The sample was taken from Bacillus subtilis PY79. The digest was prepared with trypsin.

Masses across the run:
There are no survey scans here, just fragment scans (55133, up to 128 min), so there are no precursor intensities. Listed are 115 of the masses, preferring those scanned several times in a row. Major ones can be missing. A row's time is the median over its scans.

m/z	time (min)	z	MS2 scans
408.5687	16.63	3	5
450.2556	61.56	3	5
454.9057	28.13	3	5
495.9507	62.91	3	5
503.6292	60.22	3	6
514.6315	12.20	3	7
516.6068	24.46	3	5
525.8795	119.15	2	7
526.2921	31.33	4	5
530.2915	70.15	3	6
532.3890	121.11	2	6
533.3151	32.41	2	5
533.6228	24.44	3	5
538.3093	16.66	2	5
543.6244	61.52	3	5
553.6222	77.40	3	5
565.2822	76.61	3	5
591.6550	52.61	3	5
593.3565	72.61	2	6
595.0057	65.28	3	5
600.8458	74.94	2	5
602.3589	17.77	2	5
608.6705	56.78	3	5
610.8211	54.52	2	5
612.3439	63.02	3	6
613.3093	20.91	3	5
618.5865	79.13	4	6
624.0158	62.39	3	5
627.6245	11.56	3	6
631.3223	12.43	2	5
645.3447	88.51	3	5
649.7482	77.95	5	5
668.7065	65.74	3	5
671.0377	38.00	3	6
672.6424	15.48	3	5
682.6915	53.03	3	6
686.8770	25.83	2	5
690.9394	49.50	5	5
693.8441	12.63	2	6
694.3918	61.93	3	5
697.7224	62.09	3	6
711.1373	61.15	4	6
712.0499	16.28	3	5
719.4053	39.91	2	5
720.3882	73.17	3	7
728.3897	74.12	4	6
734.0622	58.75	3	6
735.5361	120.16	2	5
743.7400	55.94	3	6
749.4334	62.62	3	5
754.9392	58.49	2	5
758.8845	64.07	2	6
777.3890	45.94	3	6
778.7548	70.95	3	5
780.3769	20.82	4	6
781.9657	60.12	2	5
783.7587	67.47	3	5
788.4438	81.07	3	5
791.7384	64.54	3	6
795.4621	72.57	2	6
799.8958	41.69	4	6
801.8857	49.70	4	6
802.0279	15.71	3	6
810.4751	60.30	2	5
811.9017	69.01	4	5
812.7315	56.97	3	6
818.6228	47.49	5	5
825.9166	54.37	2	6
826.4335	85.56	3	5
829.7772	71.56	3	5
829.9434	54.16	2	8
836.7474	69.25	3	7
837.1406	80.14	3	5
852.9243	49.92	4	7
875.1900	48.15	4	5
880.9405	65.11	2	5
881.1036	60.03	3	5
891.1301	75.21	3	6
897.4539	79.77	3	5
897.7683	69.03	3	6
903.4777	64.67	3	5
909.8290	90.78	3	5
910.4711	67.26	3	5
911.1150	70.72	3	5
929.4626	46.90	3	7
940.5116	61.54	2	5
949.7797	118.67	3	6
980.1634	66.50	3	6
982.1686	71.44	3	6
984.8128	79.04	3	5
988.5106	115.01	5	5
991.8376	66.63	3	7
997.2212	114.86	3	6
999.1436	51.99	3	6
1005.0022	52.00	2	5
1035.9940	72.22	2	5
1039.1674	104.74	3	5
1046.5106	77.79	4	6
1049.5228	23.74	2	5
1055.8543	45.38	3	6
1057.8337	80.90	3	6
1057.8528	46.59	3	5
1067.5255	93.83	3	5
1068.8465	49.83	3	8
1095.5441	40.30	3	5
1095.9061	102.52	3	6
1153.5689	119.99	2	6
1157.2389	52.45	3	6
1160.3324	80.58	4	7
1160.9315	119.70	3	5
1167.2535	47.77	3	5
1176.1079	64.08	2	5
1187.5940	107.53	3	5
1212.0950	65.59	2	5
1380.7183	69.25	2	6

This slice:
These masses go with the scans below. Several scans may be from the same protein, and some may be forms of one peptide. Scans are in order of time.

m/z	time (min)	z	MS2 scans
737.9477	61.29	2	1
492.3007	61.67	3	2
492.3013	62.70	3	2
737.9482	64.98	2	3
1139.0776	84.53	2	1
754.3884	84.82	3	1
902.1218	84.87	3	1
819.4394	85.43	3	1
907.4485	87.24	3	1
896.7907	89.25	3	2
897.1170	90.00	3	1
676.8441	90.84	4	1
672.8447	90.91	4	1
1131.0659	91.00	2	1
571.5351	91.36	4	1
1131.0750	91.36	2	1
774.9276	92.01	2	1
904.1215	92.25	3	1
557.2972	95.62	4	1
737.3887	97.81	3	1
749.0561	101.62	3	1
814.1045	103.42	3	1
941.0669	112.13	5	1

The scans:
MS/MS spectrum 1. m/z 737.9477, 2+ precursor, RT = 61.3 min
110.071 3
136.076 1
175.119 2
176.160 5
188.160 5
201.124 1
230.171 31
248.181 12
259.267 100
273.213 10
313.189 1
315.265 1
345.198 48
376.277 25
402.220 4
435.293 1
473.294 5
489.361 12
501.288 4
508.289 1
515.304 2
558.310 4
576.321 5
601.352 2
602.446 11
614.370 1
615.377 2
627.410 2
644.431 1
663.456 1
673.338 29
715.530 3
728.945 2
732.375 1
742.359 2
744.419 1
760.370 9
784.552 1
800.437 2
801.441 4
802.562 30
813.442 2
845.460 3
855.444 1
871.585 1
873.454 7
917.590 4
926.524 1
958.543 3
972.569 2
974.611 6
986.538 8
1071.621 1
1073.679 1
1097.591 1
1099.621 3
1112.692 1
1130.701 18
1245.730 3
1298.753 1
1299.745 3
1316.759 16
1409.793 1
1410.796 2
Suggested sequence: (+229.16)-N(+0.98)GVGN(+0.98)SILIK(+229.16) - 99%
Protein: Enolase (eno, P37869)
Peak assignments:
ion	m/z
b1	345.20
intact tag	230.17
y5	802.56
b5	673.34
y1	376.28
y9	1130.70
y2	489.36
y3	602.45
b6	760.37
b8	986.54
b7	873.45
y7	974.61
a3	473.29
b2	402.22
y6	917.59
b4	558.31
b3	501.29
a7	845.46
a8	958.54
y4	715.53
b9	1099.62
precursor-H2O++	728.95
b6-H2O	742.36
int. SI	201.12
b7-H2O	855.44
a9	1071.62
y8	1073.68
y9-H2O	1112.69
a6	732.38
y5-H2O	784.55

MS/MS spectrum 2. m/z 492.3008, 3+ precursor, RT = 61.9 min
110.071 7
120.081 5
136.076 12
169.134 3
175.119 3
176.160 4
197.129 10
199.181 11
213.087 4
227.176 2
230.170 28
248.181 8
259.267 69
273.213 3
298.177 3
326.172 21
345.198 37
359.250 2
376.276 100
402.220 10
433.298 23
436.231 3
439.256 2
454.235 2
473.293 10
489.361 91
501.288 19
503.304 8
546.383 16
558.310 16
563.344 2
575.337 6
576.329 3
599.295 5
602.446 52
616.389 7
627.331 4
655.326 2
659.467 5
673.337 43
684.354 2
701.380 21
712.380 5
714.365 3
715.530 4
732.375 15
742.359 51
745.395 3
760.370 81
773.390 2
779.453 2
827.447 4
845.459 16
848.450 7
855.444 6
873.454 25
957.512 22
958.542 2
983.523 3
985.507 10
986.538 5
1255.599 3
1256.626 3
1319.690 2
The same neutral mass as scan 1, in a different charge state. Shared peaks include scan 1's b5, b6, b7, b8, y1, y2, y3 and y4.
Suggested sequence: (+229.16)-N(+0.98)GVGN(+0.98)SILIK(+229.16) - 99%
Protein: Enolase (eno, P37869)
Peak assignments:
ion	m/z
y1	376.28
y2	489.36
b6	760.37
y3	602.45
b6-H2O	742.36
b5	673.34
b1	345.20
intact tag	230.17
b7	873.45
b3	501.29
a7	845.46
b4	558.31
a6	732.38
int. IL-CO	199.18
b2	402.22
a3	473.29
b7-H2O	855.44
b8	986.54
y4	715.53
b5-H2O	655.33
y1-NH3	359.25
int. IL	227.18
a8	958.54

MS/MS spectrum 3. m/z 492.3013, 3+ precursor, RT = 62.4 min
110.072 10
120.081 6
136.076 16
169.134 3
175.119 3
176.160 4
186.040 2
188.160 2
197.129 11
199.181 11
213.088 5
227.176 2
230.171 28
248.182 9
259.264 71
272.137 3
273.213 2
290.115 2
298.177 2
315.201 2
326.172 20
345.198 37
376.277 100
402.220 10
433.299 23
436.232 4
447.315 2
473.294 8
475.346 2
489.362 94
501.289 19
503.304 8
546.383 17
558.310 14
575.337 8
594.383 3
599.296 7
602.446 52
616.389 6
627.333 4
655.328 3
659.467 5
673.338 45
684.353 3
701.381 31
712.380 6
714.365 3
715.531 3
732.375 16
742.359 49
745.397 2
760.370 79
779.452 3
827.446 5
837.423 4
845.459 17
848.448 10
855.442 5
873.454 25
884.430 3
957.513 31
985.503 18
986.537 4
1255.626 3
Same neutral mass as scan 1, at another charge. The peaks in common include scan 1's b5, b6, b7, b8, y1, y2, y3 and y4.
Suggested sequence: (+229.16)-N(+0.98)GVGN(+0.98)SILIK(+229.16) - 99%
Protein: Enolase (eno, P37869)
Peak assignments:
ion	m/z
y1	376.28
y2	489.36
b6	760.37
y3	602.45
b6-H2O	742.36
b5	673.34
b1	345.20
intact tag	230.17
b7	873.45
b3	501.29
a7	845.46
a6	732.38
b4	558.31
int. IL-CO	199.18
b2	402.22
a3	473.29
b7-H2O	855.44
b8	986.54
y4	715.53
b5-H2O	655.33
int. IL	227.18

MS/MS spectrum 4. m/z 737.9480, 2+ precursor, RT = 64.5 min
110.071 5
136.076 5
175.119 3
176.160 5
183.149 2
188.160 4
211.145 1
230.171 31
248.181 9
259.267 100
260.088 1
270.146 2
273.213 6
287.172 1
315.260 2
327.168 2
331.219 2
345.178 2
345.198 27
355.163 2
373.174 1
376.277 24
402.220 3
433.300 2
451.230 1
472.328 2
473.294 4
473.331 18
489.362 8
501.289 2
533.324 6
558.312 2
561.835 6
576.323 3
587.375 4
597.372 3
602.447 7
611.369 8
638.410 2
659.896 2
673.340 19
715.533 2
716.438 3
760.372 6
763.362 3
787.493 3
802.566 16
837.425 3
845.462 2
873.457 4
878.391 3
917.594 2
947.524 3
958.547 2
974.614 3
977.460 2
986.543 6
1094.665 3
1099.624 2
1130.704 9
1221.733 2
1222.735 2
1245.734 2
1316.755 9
Same precursor as scan 1, but 3 min later. Shared peaks include that scan's y1, y2, y3, y4, y5, y6, y7 and y9.
Suggested sequence: (+229.16)-N(+0.98)GVGN(+0.98)SILIK(+229.16) - 99%
Protein: Enolase (eno, P37869)
Peak assignments:
ion	m/z
intact tag	230.17
b1	345.20
y1	376.28
b5	673.34
y5	802.57
y9	1130.70
y2	489.36
y3	602.45
b6	760.37
b8	986.54
b7	873.46
a3	473.29
y7	974.61
b2	402.22
a7	845.46
b3	501.29
b4	558.31
b9	1099.62
y6	917.59
a8	958.55
y4	715.53
int. GN(+0.98)S	260.09
int. GN(+0.98)SI	373.17

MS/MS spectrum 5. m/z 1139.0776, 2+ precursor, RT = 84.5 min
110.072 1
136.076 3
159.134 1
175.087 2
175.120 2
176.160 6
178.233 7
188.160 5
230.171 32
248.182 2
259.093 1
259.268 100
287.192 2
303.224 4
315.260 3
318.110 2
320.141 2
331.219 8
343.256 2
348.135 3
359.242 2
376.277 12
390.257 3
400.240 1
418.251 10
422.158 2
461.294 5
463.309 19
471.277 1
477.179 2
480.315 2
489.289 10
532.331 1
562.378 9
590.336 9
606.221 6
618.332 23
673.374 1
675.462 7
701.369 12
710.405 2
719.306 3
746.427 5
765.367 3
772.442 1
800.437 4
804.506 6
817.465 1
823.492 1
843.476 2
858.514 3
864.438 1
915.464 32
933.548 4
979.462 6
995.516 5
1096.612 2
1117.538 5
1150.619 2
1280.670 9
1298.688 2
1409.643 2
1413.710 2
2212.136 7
Suggested sequence: (+229.16)-TSAEM(+15.99)VDW(+15.99)YEELVSK(+229.16) - 90%
Protein: Enolase (eno, P37869)
Peak assignments:
ion	m/z
intact tag	230.17
b7-CH4SO	915.46
b4	618.33
y2	463.31
b5-CH4SO	701.37
y1	376.28
b2	418.25
b3	489.29
y8-H2O	1280.67
y3	562.38
a4	590.34
b1	331.22
y4	675.46
b7	979.46
y5	804.51
a3	461.29
b8-CH4SO	1117.54
b6-CH4SO	800.44
a1	303.22
y6	933.55
a2	390.26
b5	765.37
immonium Y	136.08
y8	1298.69
y7	1096.61
b10-CH4SO	1409.64
int. YEE	422.16
y9	1413.71
b2-H2O	400.24
b3-H2O	471.28
b6	864.44

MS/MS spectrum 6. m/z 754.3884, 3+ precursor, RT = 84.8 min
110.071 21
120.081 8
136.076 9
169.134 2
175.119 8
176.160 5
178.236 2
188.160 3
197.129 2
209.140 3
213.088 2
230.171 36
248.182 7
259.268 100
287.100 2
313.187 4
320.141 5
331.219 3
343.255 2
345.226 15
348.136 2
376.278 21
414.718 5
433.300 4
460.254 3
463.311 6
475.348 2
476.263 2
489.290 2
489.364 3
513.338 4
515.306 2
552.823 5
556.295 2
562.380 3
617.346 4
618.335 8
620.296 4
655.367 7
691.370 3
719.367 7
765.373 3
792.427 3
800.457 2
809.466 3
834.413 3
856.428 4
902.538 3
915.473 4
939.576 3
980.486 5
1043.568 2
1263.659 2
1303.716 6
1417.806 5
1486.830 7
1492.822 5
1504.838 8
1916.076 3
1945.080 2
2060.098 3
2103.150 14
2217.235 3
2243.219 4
Against scan 5, the neutral mass is about 16.00 Da lighter. The peaks in common include scan 5's b1, b3, b4, b5, y1, y2 and y3.
Suggested sequence: (+229.16)-TSAEM(+15.99)VDWYEELVSK(+229.16) - 90%
Protein: Enolase (eno, P37869)
Peak assignments:
ion	m/z
intact tag	230.17
y1	376.28
immonium Y	136.08
b4	618.34
y2	463.31
b7-CH4SO	915.47
b5	765.37
y3	562.38
b1	331.22
b3	489.29

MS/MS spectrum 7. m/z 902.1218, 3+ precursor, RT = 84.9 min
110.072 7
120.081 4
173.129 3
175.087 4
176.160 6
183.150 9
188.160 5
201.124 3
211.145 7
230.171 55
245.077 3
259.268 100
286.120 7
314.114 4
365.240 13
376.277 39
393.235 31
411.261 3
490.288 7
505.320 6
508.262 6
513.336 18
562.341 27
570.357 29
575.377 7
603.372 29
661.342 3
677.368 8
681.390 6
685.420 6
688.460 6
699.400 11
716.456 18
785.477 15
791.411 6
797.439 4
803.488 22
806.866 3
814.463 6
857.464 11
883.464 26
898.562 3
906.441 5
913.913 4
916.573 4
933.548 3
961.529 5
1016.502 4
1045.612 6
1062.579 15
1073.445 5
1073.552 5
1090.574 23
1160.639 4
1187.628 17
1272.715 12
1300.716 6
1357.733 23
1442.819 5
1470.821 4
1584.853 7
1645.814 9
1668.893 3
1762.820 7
Suggested sequence: (+229.16)-YPIISIEDGLDENDW(+15.99)EGHK(+229.16) - 75%
Protein: Enolase (eno, P37869), if the peptide is right
Peak assignments:
ion	m/z
intact tag	230.17
y1	376.28
b1	393.24
b3	603.37
y3	570.36
y5-H2O	883.46
b5	803.49
y2	513.34
b4	716.46
b5-H2O	785.48
a1	365.24
y4	699.40
a3	575.38
immonium H	110.07
b2	490.29
a4	688.46
b7	1045.61
y4-H2O	681.39
y6	1016.50
b8	1160.64
b6	916.57
b6-H2O	898.56
int. PIIS	411.26

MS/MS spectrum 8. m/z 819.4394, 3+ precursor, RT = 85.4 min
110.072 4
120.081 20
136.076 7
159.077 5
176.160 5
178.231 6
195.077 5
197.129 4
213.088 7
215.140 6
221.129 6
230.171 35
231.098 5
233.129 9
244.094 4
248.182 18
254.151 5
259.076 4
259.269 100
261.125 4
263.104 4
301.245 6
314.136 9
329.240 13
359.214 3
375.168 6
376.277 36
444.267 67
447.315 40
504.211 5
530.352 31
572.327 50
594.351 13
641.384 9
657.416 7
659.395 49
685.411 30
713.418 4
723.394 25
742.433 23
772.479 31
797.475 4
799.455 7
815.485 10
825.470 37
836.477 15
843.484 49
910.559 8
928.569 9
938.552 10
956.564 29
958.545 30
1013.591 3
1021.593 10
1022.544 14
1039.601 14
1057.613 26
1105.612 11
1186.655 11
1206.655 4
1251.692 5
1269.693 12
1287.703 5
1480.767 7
Suggested sequence: (+229.16)-VN(+0.98)QIGTLTETFDAIEM(+15.99)AK(+229.16) - 98%
Protein: Enolase (eno, P37869)
Peak assignments:
ion	m/z
b2	444.27
b3	572.33
b6	843.48
y4-CH4SO	659.40
y2	447.32
b6-H2O	825.47
y1	376.28
intact tag	230.17
y3-CH4SO	530.35
y5-CH4SO	772.48
b4	685.41
y7-CH4SO	958.55
b7	956.56
b8	1057.61
y4	723.39
b5	742.43
immonium F	120.08
y5	836.48
b8-H2O	1039.60
y7	1022.54
b1	329.24
y3	594.35
b10-H2O	1269.69
y8-CH4SO	1105.61
b9	1186.66
b7-H2O	938.55
a6	815.49
a7	928.57
a4	657.42
int. TE-H2O	213.09
a1	301.25
int. TL	215.14
int. TE	231.10
int. GT	159.08
b10	1287.70
int. N(+0.98)Q	244.09
int. TL-H2O	197.13
int. FD	263.10
y9-CH4SO	1206.66

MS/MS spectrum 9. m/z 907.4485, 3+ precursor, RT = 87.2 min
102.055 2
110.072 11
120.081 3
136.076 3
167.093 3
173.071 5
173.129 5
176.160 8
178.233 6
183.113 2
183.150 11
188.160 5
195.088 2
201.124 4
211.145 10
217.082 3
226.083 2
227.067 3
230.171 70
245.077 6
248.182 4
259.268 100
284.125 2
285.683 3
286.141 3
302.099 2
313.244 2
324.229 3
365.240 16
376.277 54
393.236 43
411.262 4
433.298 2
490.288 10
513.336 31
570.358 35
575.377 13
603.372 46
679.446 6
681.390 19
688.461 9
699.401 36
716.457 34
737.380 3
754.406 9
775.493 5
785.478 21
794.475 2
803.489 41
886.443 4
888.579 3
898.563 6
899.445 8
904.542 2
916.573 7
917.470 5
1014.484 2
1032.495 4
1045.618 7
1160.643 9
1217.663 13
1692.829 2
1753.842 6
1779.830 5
Suggested sequence: (+229.16)-YPIISIEDGLDENDW(+31.99)EGHK(+229.16) - 90%
Protein: Enolase (eno, P37869)
Peak assignments:
ion	m/z
intact tag	230.17
y1	376.28
b3	603.37
b1	393.24
b5	803.49
y4	699.40
y3	570.36
b4	716.46
y2	513.34
b5-H2O	785.48
y4-H2O	681.39
a1	365.24
a3	575.38
b9	1217.66
immonium H	110.07
int. PI-CO	183.15
b2	490.29
int. PI	211.15
b8	1160.64
a4	688.46
b7	1045.62
b6	916.57
int. ED	245.08
b6-H2O	898.56
int. IS-CO	173.13
a5	775.49
y5	917.47
y6	1032.50
int. IS	201.12
int. PIIS	411.26
int. PII	324.23
int. ED-H2O	227.07
y3++	285.68
a6	888.58
immonium Y	136.08
int. ED-CO	217.08
int. DGL	286.14
int. GH-CO	167.09
int. GH	195.09
immonium E	102.06
int. EDG	302.10
int. IS-H2O	183.11
y6-H2O	1014.48

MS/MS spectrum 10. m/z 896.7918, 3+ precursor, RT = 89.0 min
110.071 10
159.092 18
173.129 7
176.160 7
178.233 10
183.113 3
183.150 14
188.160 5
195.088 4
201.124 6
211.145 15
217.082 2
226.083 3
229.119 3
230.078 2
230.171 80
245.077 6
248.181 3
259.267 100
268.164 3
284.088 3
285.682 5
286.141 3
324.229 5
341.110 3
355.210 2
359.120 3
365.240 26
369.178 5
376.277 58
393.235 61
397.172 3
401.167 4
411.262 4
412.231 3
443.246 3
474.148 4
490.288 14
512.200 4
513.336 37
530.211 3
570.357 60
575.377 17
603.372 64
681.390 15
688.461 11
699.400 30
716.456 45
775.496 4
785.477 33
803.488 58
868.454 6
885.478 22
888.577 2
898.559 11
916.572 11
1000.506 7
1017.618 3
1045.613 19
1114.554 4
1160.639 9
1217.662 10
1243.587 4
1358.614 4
Compared with scan 9, the neutral mass is about 31.97 Da lighter. The peaks in common include scan 9's b7, b8, b9, y1, y2, y3, y3++ and y4. Moved by the same mass: scan 9's y6 to 1000.51.
Suggested sequence: (+229.16)-YPIISIEDGLDENDWEGHK(+229.16) - 99%
Protein: Enolase (eno, P37869)
Peak assignments:
ion	m/z
intact tag	230.17
b3	603.37
b1	393.24
y3	570.36
b5	803.49
y1	376.28
b4	716.46
y2	513.34
b5-H2O	785.48
y4	699.40
a1	365.24
y5	885.48
b7	1045.61
immonium W	159.09
a3	575.38
y4-H2O	681.39
int. PI	211.15
int. PI-CO	183.15
b2	490.29
a4	688.46
b6-H2O	898.56
b6	916.57
immonium H	110.07
b9	1217.66
b8	1160.64
y6	1000.51
int. IS-CO	173.13
y5-NH3	868.45
int. IS	201.12
int. ED	245.08
y3++	285.68
int. PII	324.23
int. PIIS	411.26
y9	1358.61
int. DEND	474.15
int. DGLD	401.17
int. GH	195.09
y7	1114.55
a5	775.50
y8	1243.59
y5++	443.25
int. DEN	359.12
int. DGL	286.14
int. IS-H2O	183.11
a7	1017.62
int. LD	229.12
int. DEN-H2O	341.11
int. ND	230.08
int. ED-CO	217.08
a6	888.58

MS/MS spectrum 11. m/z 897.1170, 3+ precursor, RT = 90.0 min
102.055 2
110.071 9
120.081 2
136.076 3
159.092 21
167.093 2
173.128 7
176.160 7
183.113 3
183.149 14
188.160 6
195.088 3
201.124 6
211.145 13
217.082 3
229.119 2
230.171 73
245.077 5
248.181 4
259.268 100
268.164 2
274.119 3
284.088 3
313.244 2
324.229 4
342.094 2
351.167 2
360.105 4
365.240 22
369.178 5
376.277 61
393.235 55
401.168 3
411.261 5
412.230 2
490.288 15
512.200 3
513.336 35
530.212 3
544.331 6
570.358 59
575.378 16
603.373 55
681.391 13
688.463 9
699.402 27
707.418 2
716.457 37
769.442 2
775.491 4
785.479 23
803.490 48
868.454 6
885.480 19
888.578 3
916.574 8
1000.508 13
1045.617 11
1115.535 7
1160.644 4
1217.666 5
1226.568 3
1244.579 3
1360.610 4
Against scan 10, this peptide measures about 0.98 Da heavier. The peaks in common include that scan's b8, b9, y1, y2, y3, y4, y5 and y6. Moved by the same mass: scan 10's y7 to 1115.54, y8 to 1244.58.
Suggested sequence: (+229.16)-YPIISIEDGLDEN(+0.98)DWEGHK(+229.16) - 99%
Protein: Enolase (eno, P37869)
Peak assignments:
ion	m/z
intact tag	230.17
y1	376.28
y3	570.36
b1	393.24
b3	603.37
b5	803.49
b4	716.46
y2	513.34
y4	699.40
b5-H2O	785.48
a1	365.24
immonium W	159.09
y5	885.48
a3	575.38
b2	490.29
int. PI-CO	183.15
y4-H2O	681.39
y6	1000.51
int. PI	211.15
b7	1045.62
immonium H	110.07
a4	688.46
b6	916.57
int. IS-CO	173.13
y7	1115.54
y5-NH3	868.45
int. IS	201.12
b9	1217.67
int. ED	245.08
int. PIIS	411.26
int. PII	324.23
b8	1160.64
a5	775.49
int. DEN(+0.98)	360.11
int. GH	195.09
y8-H2O	1226.57
a6	888.58
int. DGLD	401.17
immonium Y	136.08
int. ED-CO	217.08
int. IS-H2O	183.11
y8	1244.58
int. LD	229.12
immonium E	102.06
int. DEN(+0.98)-H2O	342.09
int. GH-CO	167.09

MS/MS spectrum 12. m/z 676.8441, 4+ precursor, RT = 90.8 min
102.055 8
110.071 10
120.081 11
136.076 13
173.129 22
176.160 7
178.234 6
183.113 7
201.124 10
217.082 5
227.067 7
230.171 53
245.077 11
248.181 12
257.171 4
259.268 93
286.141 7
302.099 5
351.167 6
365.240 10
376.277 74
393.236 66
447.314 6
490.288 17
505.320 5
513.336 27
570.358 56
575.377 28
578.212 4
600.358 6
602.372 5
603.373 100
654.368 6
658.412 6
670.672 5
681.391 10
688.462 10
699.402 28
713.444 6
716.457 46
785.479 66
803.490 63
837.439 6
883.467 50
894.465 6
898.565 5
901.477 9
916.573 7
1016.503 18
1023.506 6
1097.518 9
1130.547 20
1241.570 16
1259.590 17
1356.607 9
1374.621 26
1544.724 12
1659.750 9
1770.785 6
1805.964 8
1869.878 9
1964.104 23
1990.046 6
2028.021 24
Against scan 10, this peptide measures about 15.99 Da heavier. Shared peaks include scan 10's b3, b4, b5, b6, y1, y2, y3 and y4. Moved by the same mass: that scan's y5 to 901.48, y6 to 1016.50, y7 to 1130.55, y8 to 1259.59, y9 to 1374.62.
Suggested sequence: (+229.16)-YPIISIEDGLDENDW(+15.99)EGHK(+229.16) - 90%
Protein: Enolase (eno, P37869)
Peak assignments:
ion	m/z
b3	603.37
y1	376.28
b1	393.24
b5-H2O	785.48
b5	803.49
y3	570.36
intact tag	230.17
y5-H2O	883.47
b4	716.46
a3	575.38
y4	699.40
y2	513.34
y9	1374.62
int. IS-CO	173.13
y7	1130.55
y6	1016.50
y8	1259.59
b2	490.29
y8-H2O	1241.57
immonium Y	136.08
y11	1544.72
int. ED	245.08
a1	365.24
a4	688.46
immonium H	110.07
int. IS	201.12
y4-H2O	681.39
y12	1659.75
y9-H2O	1356.61
y5	901.48
immonium E	102.06
int. ED-H2O	227.07
int. IS-H2O	183.11
b6	916.57
int. DGL	286.14
y13-H2O	1770.79
b6-H2O	898.57
int. EDG	302.10
int. ED-CO	217.08
y2++	257.17

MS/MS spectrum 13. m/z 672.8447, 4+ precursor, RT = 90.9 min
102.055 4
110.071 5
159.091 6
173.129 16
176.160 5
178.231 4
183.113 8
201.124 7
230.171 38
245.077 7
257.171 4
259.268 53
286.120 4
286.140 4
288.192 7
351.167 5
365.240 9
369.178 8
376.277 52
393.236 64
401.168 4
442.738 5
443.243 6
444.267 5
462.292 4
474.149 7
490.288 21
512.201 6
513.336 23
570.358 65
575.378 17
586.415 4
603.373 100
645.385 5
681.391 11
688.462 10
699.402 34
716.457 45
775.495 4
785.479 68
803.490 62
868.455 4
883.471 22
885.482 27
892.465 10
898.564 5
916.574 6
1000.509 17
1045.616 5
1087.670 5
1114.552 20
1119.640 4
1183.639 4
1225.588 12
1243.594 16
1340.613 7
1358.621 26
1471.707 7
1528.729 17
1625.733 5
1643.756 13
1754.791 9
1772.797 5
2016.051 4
The same neutral mass as scan 10, in a different charge state, but 2 min later. The peaks in common include that scan's y3, y4, y5, y5++, y6, y7, y8 and y9.
Suggested sequence: (+229.16)-YPIISIEDGLDENDWEGHK(+229.16) - 99%
Protein: Enolase (eno, P37869)
Peak assignments:
ion	m/z
b3	603.37
b5-H2O	785.48
y3	570.36
b1	393.24
b5	803.49
y1	376.28
b4	716.46
intact tag	230.17
y4	699.40
y5	885.48
y9	1358.62
y2	513.34
b2	490.29
y7	1114.55
a3	575.38
y6	1000.51
y11	1528.73
y8	1243.59
int. IS-CO	173.13
y12	1643.76
y8-H2O	1225.59
y4-H2O	681.39
a4	688.46
a1	365.24
y13-H2O	1754.79
int. IS-H2O	183.11
int. IS	201.12
int. ED	245.08
y9-H2O	1340.61
y10	1471.71
int. DEND	474.15
y5++	443.24
immonium W	159.09
b6	916.57
immonium H	110.07
y13	1772.80
b6-H2O	898.56
y12-H2O	1625.73
b7	1045.62
int. DGLD	401.17
a5	775.50
y5-NH3	868.46
a2	462.29
immonium E	102.06
y2++	257.17
int. DGL	286.14

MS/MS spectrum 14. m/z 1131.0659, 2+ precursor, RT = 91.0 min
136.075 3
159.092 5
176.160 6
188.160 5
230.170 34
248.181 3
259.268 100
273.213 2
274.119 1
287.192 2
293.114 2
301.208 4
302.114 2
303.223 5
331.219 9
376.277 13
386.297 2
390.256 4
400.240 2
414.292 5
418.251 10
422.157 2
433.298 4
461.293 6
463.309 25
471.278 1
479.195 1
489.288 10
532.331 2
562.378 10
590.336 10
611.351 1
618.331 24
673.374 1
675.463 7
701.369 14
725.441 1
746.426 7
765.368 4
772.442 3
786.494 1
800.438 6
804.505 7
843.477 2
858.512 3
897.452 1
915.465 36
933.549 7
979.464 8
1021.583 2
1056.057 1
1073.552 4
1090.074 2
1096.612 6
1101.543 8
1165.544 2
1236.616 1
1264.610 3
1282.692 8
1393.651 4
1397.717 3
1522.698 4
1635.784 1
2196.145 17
The same neutral mass as scan 6, in a different charge state, but 6 min later. Recurring here: that scan's b1, b3, b4, b5, y1, y2 and y3.
Suggested sequence: (+229.16)-TSAEM(+15.99)VDWYEELVSK(+229.16) - 90%
Protein: Enolase (eno, P37869)
Peak assignments:
ion	m/z
b7-CH4SO	915.47
intact tag	230.17
y2	463.31
b4	618.33
b5-CH4SO	701.37
y1	376.28
y3	562.38
b2	418.25
b3	489.29
a4	590.34
b1	331.22
y8	1282.69
b7	979.46
b8-CH4SO	1101.54
y4	675.46
y5	804.51
y6	933.55
y7	1096.61
b6-CH4SO	800.44
a3	461.29
a1	303.22
immonium W	159.09
b10-CH4SO	1393.65
a2	390.26
b11-CH4SO	1522.70
b5	765.37
immonium Y	136.08
y9	1397.72
b9-CH4SO	1264.61
int. YEE	422.16
b8	1165.54
b2-H2O	400.24
b12-CH4SO	1635.78
y5-H2O	786.49
int. WYE	479.20
b3-H2O	471.28

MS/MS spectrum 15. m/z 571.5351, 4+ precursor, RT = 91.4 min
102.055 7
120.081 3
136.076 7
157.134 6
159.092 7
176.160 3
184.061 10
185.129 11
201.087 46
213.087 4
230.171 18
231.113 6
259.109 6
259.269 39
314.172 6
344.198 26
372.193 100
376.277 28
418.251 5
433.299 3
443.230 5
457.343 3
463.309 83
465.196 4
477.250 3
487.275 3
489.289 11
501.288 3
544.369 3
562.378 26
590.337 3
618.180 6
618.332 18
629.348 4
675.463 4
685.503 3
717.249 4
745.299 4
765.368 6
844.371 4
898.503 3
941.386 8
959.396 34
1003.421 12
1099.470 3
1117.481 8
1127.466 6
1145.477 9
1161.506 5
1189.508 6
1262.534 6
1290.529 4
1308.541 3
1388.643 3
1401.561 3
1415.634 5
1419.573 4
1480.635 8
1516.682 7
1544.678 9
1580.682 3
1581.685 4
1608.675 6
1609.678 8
Compared with scan 5, this peptide measures about 5.97 Da heavier. Recurring here: that scan's b2, b3, b4, b5, y1, y2, y3 and y4.
Suggested sequence: (+229.16)-TSAEM(+15.99)VDWYEELVSK(+229.16), carrying a sodium ion in place of a proton (+21.982 Da) at an undetermined site - 90%
Protein: Enolase (eno, P37869)
Peak assignments:
ion	m/z
y2	463.31
y1	376.28
y3	562.38
intact tag	230.17
b4	618.33
b3	489.29
b11-CH4SO	1544.68
b11 iso1	1609.68
immonium W	159.09
immonium E	102.06
immonium Y	136.08
b11	1608.68
b5	765.37
b10-CH4SO	1415.63
b2	418.25
a11 iso1	1581.69
y4	675.46
a4	590.34
y3-H2O	544.37
a11	1580.68

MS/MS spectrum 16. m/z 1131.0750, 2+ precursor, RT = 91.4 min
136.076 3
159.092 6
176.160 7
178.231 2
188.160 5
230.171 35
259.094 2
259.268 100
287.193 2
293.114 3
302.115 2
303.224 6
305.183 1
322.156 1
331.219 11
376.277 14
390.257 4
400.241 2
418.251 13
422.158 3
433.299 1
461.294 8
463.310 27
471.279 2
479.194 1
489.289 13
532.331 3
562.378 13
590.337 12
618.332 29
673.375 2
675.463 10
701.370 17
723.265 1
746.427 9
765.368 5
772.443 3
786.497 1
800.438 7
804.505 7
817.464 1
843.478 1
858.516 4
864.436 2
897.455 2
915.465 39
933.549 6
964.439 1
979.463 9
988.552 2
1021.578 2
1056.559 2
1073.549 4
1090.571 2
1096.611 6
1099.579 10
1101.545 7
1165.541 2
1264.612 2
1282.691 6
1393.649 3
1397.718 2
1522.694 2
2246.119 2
Same neutral mass as scan 6, at another charge, but 7 min later. Shared peaks include that scan's b1, b3, b4, b5, y1, y2 and y3.
Suggested sequence: (+229.16)-TSAEM(+15.99)VDWYEELVSK(+229.16) - 99%
Protein: Enolase (eno, P37869)
Peak assignments:
ion	m/z
b7-CH4SO	915.47
intact tag	230.17
b4	618.33
y2	463.31
b5-CH4SO	701.37
y1	376.28
b2	418.25
y3	562.38
b3	489.29
a4	590.34
b1	331.22
y4	675.46
b7	979.46
a3	461.29
b8-CH4SO	1101.55
b6-CH4SO	800.44
y5	804.51
y6	933.55
y7	1096.61
a1	303.22
y8	1282.69
immonium W	159.09
b5	765.37
a2	390.26
int. YEE	422.16
int. YE	293.11
immonium Y	136.08
b10-CH4SO	1393.65
b11-CH4SO	1522.69
int. DW	302.12
b9-CH4SO	1264.61
b8	1165.54
y9	1397.72
b6	864.44
b3-H2O	471.28
b2-H2O	400.24
int. EE	259.09
y5-H2O	786.50
int. WYE	479.19

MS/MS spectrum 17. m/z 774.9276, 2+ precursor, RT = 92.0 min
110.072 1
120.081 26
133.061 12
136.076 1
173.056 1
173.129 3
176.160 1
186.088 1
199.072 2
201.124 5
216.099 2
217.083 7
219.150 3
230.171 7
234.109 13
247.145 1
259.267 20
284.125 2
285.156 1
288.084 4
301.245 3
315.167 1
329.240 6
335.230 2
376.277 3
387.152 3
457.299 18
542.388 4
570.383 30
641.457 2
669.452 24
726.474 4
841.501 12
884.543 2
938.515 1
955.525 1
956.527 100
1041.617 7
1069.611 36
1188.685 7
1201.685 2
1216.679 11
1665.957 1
Suggested sequence: (+229.16)-VQLVGDDLFVTN - 99%
Protein: Enolase (eno, P37869)
Peak assignments:
ion	m/z
b7	956.53
b8	1069.61
b3	570.38
immonium F	120.08
b4	669.45
b2	457.30
y2	234.11
b6	841.50
y1	133.06
b9	1216.68
intact tag	230.17
y2-NH3	217.08
a8	1041.62
a9	1188.69
b1	329.24
int. VT	201.12
a3	542.39
int. GDD	288.08
b5	726.47
int. FV-CO	219.15
a1	301.25
int. VT-CO	173.13
int. VGDD	387.15
y2-H2O	216.10
a4	641.46
b7-H2O	938.52
y3-H2O	315.17
int. FV	247.15
int. GD	173.06

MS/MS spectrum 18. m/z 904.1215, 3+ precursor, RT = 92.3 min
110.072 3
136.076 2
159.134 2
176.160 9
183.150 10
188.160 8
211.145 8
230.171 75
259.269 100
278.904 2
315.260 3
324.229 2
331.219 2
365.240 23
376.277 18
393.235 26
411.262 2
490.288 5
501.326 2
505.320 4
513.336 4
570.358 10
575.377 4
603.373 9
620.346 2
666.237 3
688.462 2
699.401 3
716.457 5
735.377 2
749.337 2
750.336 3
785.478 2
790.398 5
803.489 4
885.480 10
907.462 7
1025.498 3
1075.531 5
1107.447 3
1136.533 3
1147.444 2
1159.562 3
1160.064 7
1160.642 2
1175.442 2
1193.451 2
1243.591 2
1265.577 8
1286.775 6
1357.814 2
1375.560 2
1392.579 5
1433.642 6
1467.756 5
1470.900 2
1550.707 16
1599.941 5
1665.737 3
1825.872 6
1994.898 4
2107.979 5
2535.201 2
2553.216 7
Against scan 10, the neutral mass is about 21.99 Da heavier. Recurring here: scan 10's b5, b8, y1, y2, y3, y4, y5 and y8.
Suggested sequence: (+229.16)-YPIISIEDGLDENDWEGHK(+229.16) + a sodium ion in place of a proton (+21.982 Da) (site open) - 90%
Protein: Enolase (eno, P37869)
Peak assignments:
ion	m/z
intact tag	230.17
b1	393.24
a1	365.24
y1	376.28
y11	1550.71
y3	570.36
y5	885.48
b3	603.37
y18++ iso1	1160.06
b14	1825.87
b11	1467.76
y16	2107.98
b4	716.46
b2	490.29
b5	803.49
y2	513.34
a3	575.38
y15	1994.90
y18++	1159.56
y4	699.40
y12	1665.74
immonium H	110.07
b5-H2O	785.48
immonium Y	136.08
a4	688.46
int. PII	324.23
y8	1243.59
b8	1160.64
int. PIIS	411.26

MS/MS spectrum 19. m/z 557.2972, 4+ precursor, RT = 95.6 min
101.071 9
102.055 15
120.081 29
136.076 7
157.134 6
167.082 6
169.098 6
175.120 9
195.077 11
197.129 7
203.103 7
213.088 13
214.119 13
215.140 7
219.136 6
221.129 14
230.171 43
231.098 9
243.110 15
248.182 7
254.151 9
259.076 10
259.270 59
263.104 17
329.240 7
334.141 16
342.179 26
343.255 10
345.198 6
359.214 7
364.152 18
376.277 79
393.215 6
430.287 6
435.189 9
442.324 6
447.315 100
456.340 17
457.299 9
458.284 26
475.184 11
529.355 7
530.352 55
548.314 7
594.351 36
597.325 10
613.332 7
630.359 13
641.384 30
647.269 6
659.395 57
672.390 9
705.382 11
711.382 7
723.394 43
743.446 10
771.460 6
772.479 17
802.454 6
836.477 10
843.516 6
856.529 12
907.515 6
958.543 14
Compared with scan 8, the neutral mass is about 230.14 Da lighter. The peaks in common include scan 8's y1, y2, y3, y4 and y5. Moved by the same mass: that scan's b6 to 613.33.
Suggested sequence: VNQIGTLTETFDAIEM(+15.99)AK(+229.16) - 99%
Protein: Enolase (eno, P37869)
Peak assignments:
ion	m/z
y2	447.32
y1	376.28
y4-CH4SO	659.40
y3-CH4SO	530.35
y4	723.39
intact tag	230.17
y3	594.35
immonium F	120.08
b3	342.18
int. TFD	364.15
y5-CH4SO	772.48
int. FDA	334.14
immonium E	102.06
y7-CH4SO	958.54
b2	214.12
y4-H2O	705.38
y5	836.48
int. TFDA	435.19
immonium Q	101.07
b6	613.33
y6-CH4SO	843.52
y6	907.52
y2-NH3	430.29

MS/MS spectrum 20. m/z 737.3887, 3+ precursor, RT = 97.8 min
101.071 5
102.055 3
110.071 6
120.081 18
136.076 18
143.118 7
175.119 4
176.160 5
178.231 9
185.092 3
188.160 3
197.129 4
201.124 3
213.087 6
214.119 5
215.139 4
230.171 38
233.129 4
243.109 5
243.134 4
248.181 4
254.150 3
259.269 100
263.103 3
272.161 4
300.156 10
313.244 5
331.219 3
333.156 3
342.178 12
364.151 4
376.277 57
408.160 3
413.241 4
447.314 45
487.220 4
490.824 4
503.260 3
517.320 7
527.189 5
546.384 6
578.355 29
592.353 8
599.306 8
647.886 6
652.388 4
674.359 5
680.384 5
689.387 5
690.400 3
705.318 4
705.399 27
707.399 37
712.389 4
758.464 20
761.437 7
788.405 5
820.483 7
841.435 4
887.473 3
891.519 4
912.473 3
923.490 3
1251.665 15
Against scan 19, the neutral mass is about 16.02 Da lighter. The peaks in common include scan 19's b2, b3, y1 and y2. Shifted by that mass: scan 19's y6 to 891.52.
Suggested sequence: VNQIGTLTETFDAIEMAK(+229.16) - 90%
Protein: Enolase (eno, P37869)
Peak assignments:
ion	m/z
y1	376.28
y2	447.31
intact tag	230.17
y4	707.40
y3	578.36
immonium F	120.08
b3	342.18
int. DAI	300.16
y5	820.48
immonium Q	101.07
b2	214.12
y4-H2O	689.39
int. IGT	272.16
int. TFD	364.15
y6	891.52
y13-NH3++	841.44
immonium E	102.06
int. IGT-H2O	254.15

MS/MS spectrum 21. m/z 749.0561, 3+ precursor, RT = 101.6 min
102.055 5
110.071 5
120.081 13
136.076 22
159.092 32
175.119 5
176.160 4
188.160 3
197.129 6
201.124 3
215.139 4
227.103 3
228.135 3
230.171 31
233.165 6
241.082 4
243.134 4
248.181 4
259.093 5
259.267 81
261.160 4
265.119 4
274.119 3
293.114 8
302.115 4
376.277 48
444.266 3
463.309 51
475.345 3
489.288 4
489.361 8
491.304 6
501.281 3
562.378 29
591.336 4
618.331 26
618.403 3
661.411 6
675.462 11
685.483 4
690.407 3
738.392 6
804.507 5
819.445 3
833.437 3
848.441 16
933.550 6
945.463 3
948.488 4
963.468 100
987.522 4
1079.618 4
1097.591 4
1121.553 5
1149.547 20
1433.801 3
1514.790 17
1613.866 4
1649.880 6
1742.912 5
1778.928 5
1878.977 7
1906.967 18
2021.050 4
Against scan 14, the neutral mass is about 15.97 Da lighter. Recurring here: that scan's b3, b4, y1, y2, y3, y4, y5 and y6.
Suggested sequence: (+229.16)-TSAEMVDWYEELVSK(+229.16) - 99%
Protein: Enolase (eno, P37869)
Peak assignments:
ion	m/z
b7	963.47
y2	463.31
y1	376.28
immonium W	159.09
intact tag	230.17
y3	562.38
b4	618.33
immonium Y	136.08
b8	1149.55
b6	848.44
y4	675.46
int. YE	293.11
y6	933.55
immonium E	102.06
y5	804.51
a8	1121.55
int. EE	259.09
int. DW	302.12
int. EE-H2O	241.08
int. EL-CO	215.14
int. YE-CO	265.12
int. EL	243.13
b3	489.29
int. DW-CO	274.12
b7-H2O	945.46

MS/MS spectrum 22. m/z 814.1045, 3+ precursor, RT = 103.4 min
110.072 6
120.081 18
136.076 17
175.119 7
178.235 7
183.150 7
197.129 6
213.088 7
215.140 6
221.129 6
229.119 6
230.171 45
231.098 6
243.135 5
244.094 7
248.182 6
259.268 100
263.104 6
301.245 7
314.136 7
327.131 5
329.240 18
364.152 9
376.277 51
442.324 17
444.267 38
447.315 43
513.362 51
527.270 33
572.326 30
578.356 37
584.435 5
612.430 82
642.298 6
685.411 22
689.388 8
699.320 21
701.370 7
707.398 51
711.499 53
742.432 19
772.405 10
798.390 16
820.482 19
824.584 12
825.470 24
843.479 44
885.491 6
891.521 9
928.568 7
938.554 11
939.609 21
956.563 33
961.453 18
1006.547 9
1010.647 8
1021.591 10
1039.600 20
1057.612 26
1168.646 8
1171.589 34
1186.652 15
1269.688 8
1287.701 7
Compared with scan 8, this peptide measures about 16.00 Da lighter. Shared peaks include that scan's b5, b6, b7, b8, b9, b10, y1 and y2. Shifted by that mass: scan 8's y3 to 578.36, y4 to 707.40, y5 to 820.48, y7 to 1006.55.
Suggested sequence: (+229.16)-VN(+0.98)QIGTLTETFDAIEMAK(+229.16) - 98%
Protein: Enolase (eno, P37869)
Peak assignments:
ion	m/z
y4	707.40
y1	376.28
intact tag	230.17
b6	843.48
y2	447.32
b2	444.27
y3	578.36
b7	956.56
b3	572.33
b8	1057.61
b6-H2O	825.47
b4	685.41
b8-H2O	1039.60
b5	742.43
y5	820.48
immonium F	120.08
b1	329.24
b9	1186.65
b7-H2O	938.55
y6	891.52
int. TFD	364.15
y7	1006.55
b9-H2O	1168.65
b10-H2O	1269.69
y4-H2O	689.39
a1	301.25
int. TE-H2O	213.09
int. N(+0.98)Q	244.09
a7	928.57
b10	1287.70
int. TL-H2O	197.13
int. TE	231.10
int. TL	215.14
int. FD	263.10
int. IE	243.14

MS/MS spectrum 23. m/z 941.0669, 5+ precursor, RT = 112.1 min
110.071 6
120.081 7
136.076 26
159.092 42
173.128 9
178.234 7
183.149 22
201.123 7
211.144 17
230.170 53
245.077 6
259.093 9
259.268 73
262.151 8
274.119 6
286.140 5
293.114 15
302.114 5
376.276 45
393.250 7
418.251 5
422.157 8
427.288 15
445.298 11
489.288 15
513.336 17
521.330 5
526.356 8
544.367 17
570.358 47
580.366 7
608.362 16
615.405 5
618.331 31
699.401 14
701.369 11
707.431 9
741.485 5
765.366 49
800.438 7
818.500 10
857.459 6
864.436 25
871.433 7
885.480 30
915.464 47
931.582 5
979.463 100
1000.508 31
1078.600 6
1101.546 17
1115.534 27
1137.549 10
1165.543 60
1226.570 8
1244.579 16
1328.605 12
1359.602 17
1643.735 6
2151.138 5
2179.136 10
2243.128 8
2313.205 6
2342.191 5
Compared with scan 12, this peptide measures about 1996.95 Da heavier. Shared peaks include scan 12's y1, y2, y3 and y4.
Suggested sequence: (+229.16)-TSAEM(+15.99)VDWYEELVSK(+229.16)YPIISIEDGLDENDWEGHK(+229.16) - 90%
Protein: Enolase (eno, P37869)
Peak assignments:
ion	m/z
b7	979.46
b8	1165.54
intact tag	230.17
b5	765.37
y3	570.36
b7-CH4SO	915.46
y1	376.28
immonium W	159.09
b4	618.33
y6	1000.51
y5	885.48
immonium Y	136.08
b6	864.44
int. PI-CO	183.15
int. PI	211.14
int. VSK(+229.16)	544.37
b8-CH4SO	1101.55
y2	513.34
int. SK(+229.16)Y	608.36
int. YE	293.11
b3	489.29
int. SK(+229.16)-H2O	427.29
y4	699.40
b9	1328.61
int. SK(+229.16)	445.30
b5-CH4SO	701.37
b15-CH4SO	2179.14
a8	1137.55
int. EE	259.09
int. IS-CO	173.13
int. VSK(+229.16)Y	707.43
b15	2243.13
int. VSK(+229.16)-H2O	526.36
y8-NH3	1226.57
int. YEE	422.16
b6-CH4SO	800.44
int. IS	201.12
int. ED	245.08
immonium H	110.07
int. DW-CO	274.12
int. K(+229.16)Y	521.33
b16-CH4SO	2342.19
int. DW	302.11
b2	418.25
int. DGL	286.14

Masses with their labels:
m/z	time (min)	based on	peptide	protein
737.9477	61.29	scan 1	(+229.16)-N(+0.98)GVGN(+0.98)SILIK(+229.16)	eno
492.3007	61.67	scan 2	(+229.16)-N(+0.98)GVGN(+0.98)SILIK(+229.16)	eno
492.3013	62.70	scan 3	(+229.16)-N(+0.98)GVGN(+0.98)SILIK(+229.16)	eno
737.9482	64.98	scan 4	(+229.16)-N(+0.98)GVGN(+0.98)SILIK(+229.16)	eno
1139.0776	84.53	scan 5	(+229.16)-TSAEM(+15.99)VDW(+15.99)YEELVSK(+229.16)	eno
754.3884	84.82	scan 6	(+229.16)-TSAEM(+15.99)VDWYEELVSK(+229.16)	eno
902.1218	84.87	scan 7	(+229.16)-YPIISIEDGLDENDW(+15.99)EGHK(+229.16) (uncertain)	eno, if the peptide is right
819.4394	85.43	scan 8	(+229.16)-VN(+0.98)QIGTLTETFDAIEM(+15.99)AK(+229.16)	eno
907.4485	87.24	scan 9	(+229.16)-YPIISIEDGLDENDW(+31.99)EGHK(+229.16)	eno
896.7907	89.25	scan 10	(+229.16)-YPIISIEDGLDENDWEGHK(+229.16)	eno
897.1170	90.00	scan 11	(+229.16)-YPIISIEDGLDEN(+0.98)DWEGHK(+229.16)	eno
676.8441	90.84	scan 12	(+229.16)-YPIISIEDGLDENDW(+15.99)EGHK(+229.16)	eno
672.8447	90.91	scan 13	(+229.16)-YPIISIEDGLDENDWEGHK(+229.16)	eno
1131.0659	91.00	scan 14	(+229.16)-TSAEM(+15.99)VDWYEELVSK(+229.16)	eno
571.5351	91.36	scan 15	(+229.16)-TSAEM(+15.99)VDWYEELVSK(+229.16) plus a sodium ion in place of a proton (+21.982 Da), site not determined	eno
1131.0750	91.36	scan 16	(+229.16)-TSAEM(+15.99)VDWYEELVSK(+229.16)	eno
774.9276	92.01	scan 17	(+229.16)-VQLVGDDLFVTN	eno
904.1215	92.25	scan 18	(+229.16)-YPIISIEDGLDENDWEGHK(+229.16) + a sodium ion in place of a proton (+21.982 Da) (site open)	eno
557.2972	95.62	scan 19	VNQIGTLTETFDAIEM(+15.99)AK(+229.16)	eno
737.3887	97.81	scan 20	VNQIGTLTETFDAIEMAK(+229.16)	eno
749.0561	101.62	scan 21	(+229.16)-TSAEMVDWYEELVSK(+229.16)	eno
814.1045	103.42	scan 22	(+229.16)-VN(+0.98)QIGTLTETFDAIEMAK(+229.16)	eno
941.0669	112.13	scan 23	(+229.16)-TSAEM(+15.99)VDWYEELVSK(+229.16)YPIISIEDGLDENDWEGHK(+229.16)	eno

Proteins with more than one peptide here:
- Scans 1, 2, 3, 4, 5, 6, 8, 9, 10, 11, 12, 13, 14, 15, 16, 17, 18, 19, 20, 21, 22 and 23: 6 peptides of Enolase (eno, P37869). These scans cover residues 266-299, 309-320 and 330-357 of its 430 residues. Scan 7 may belong here too.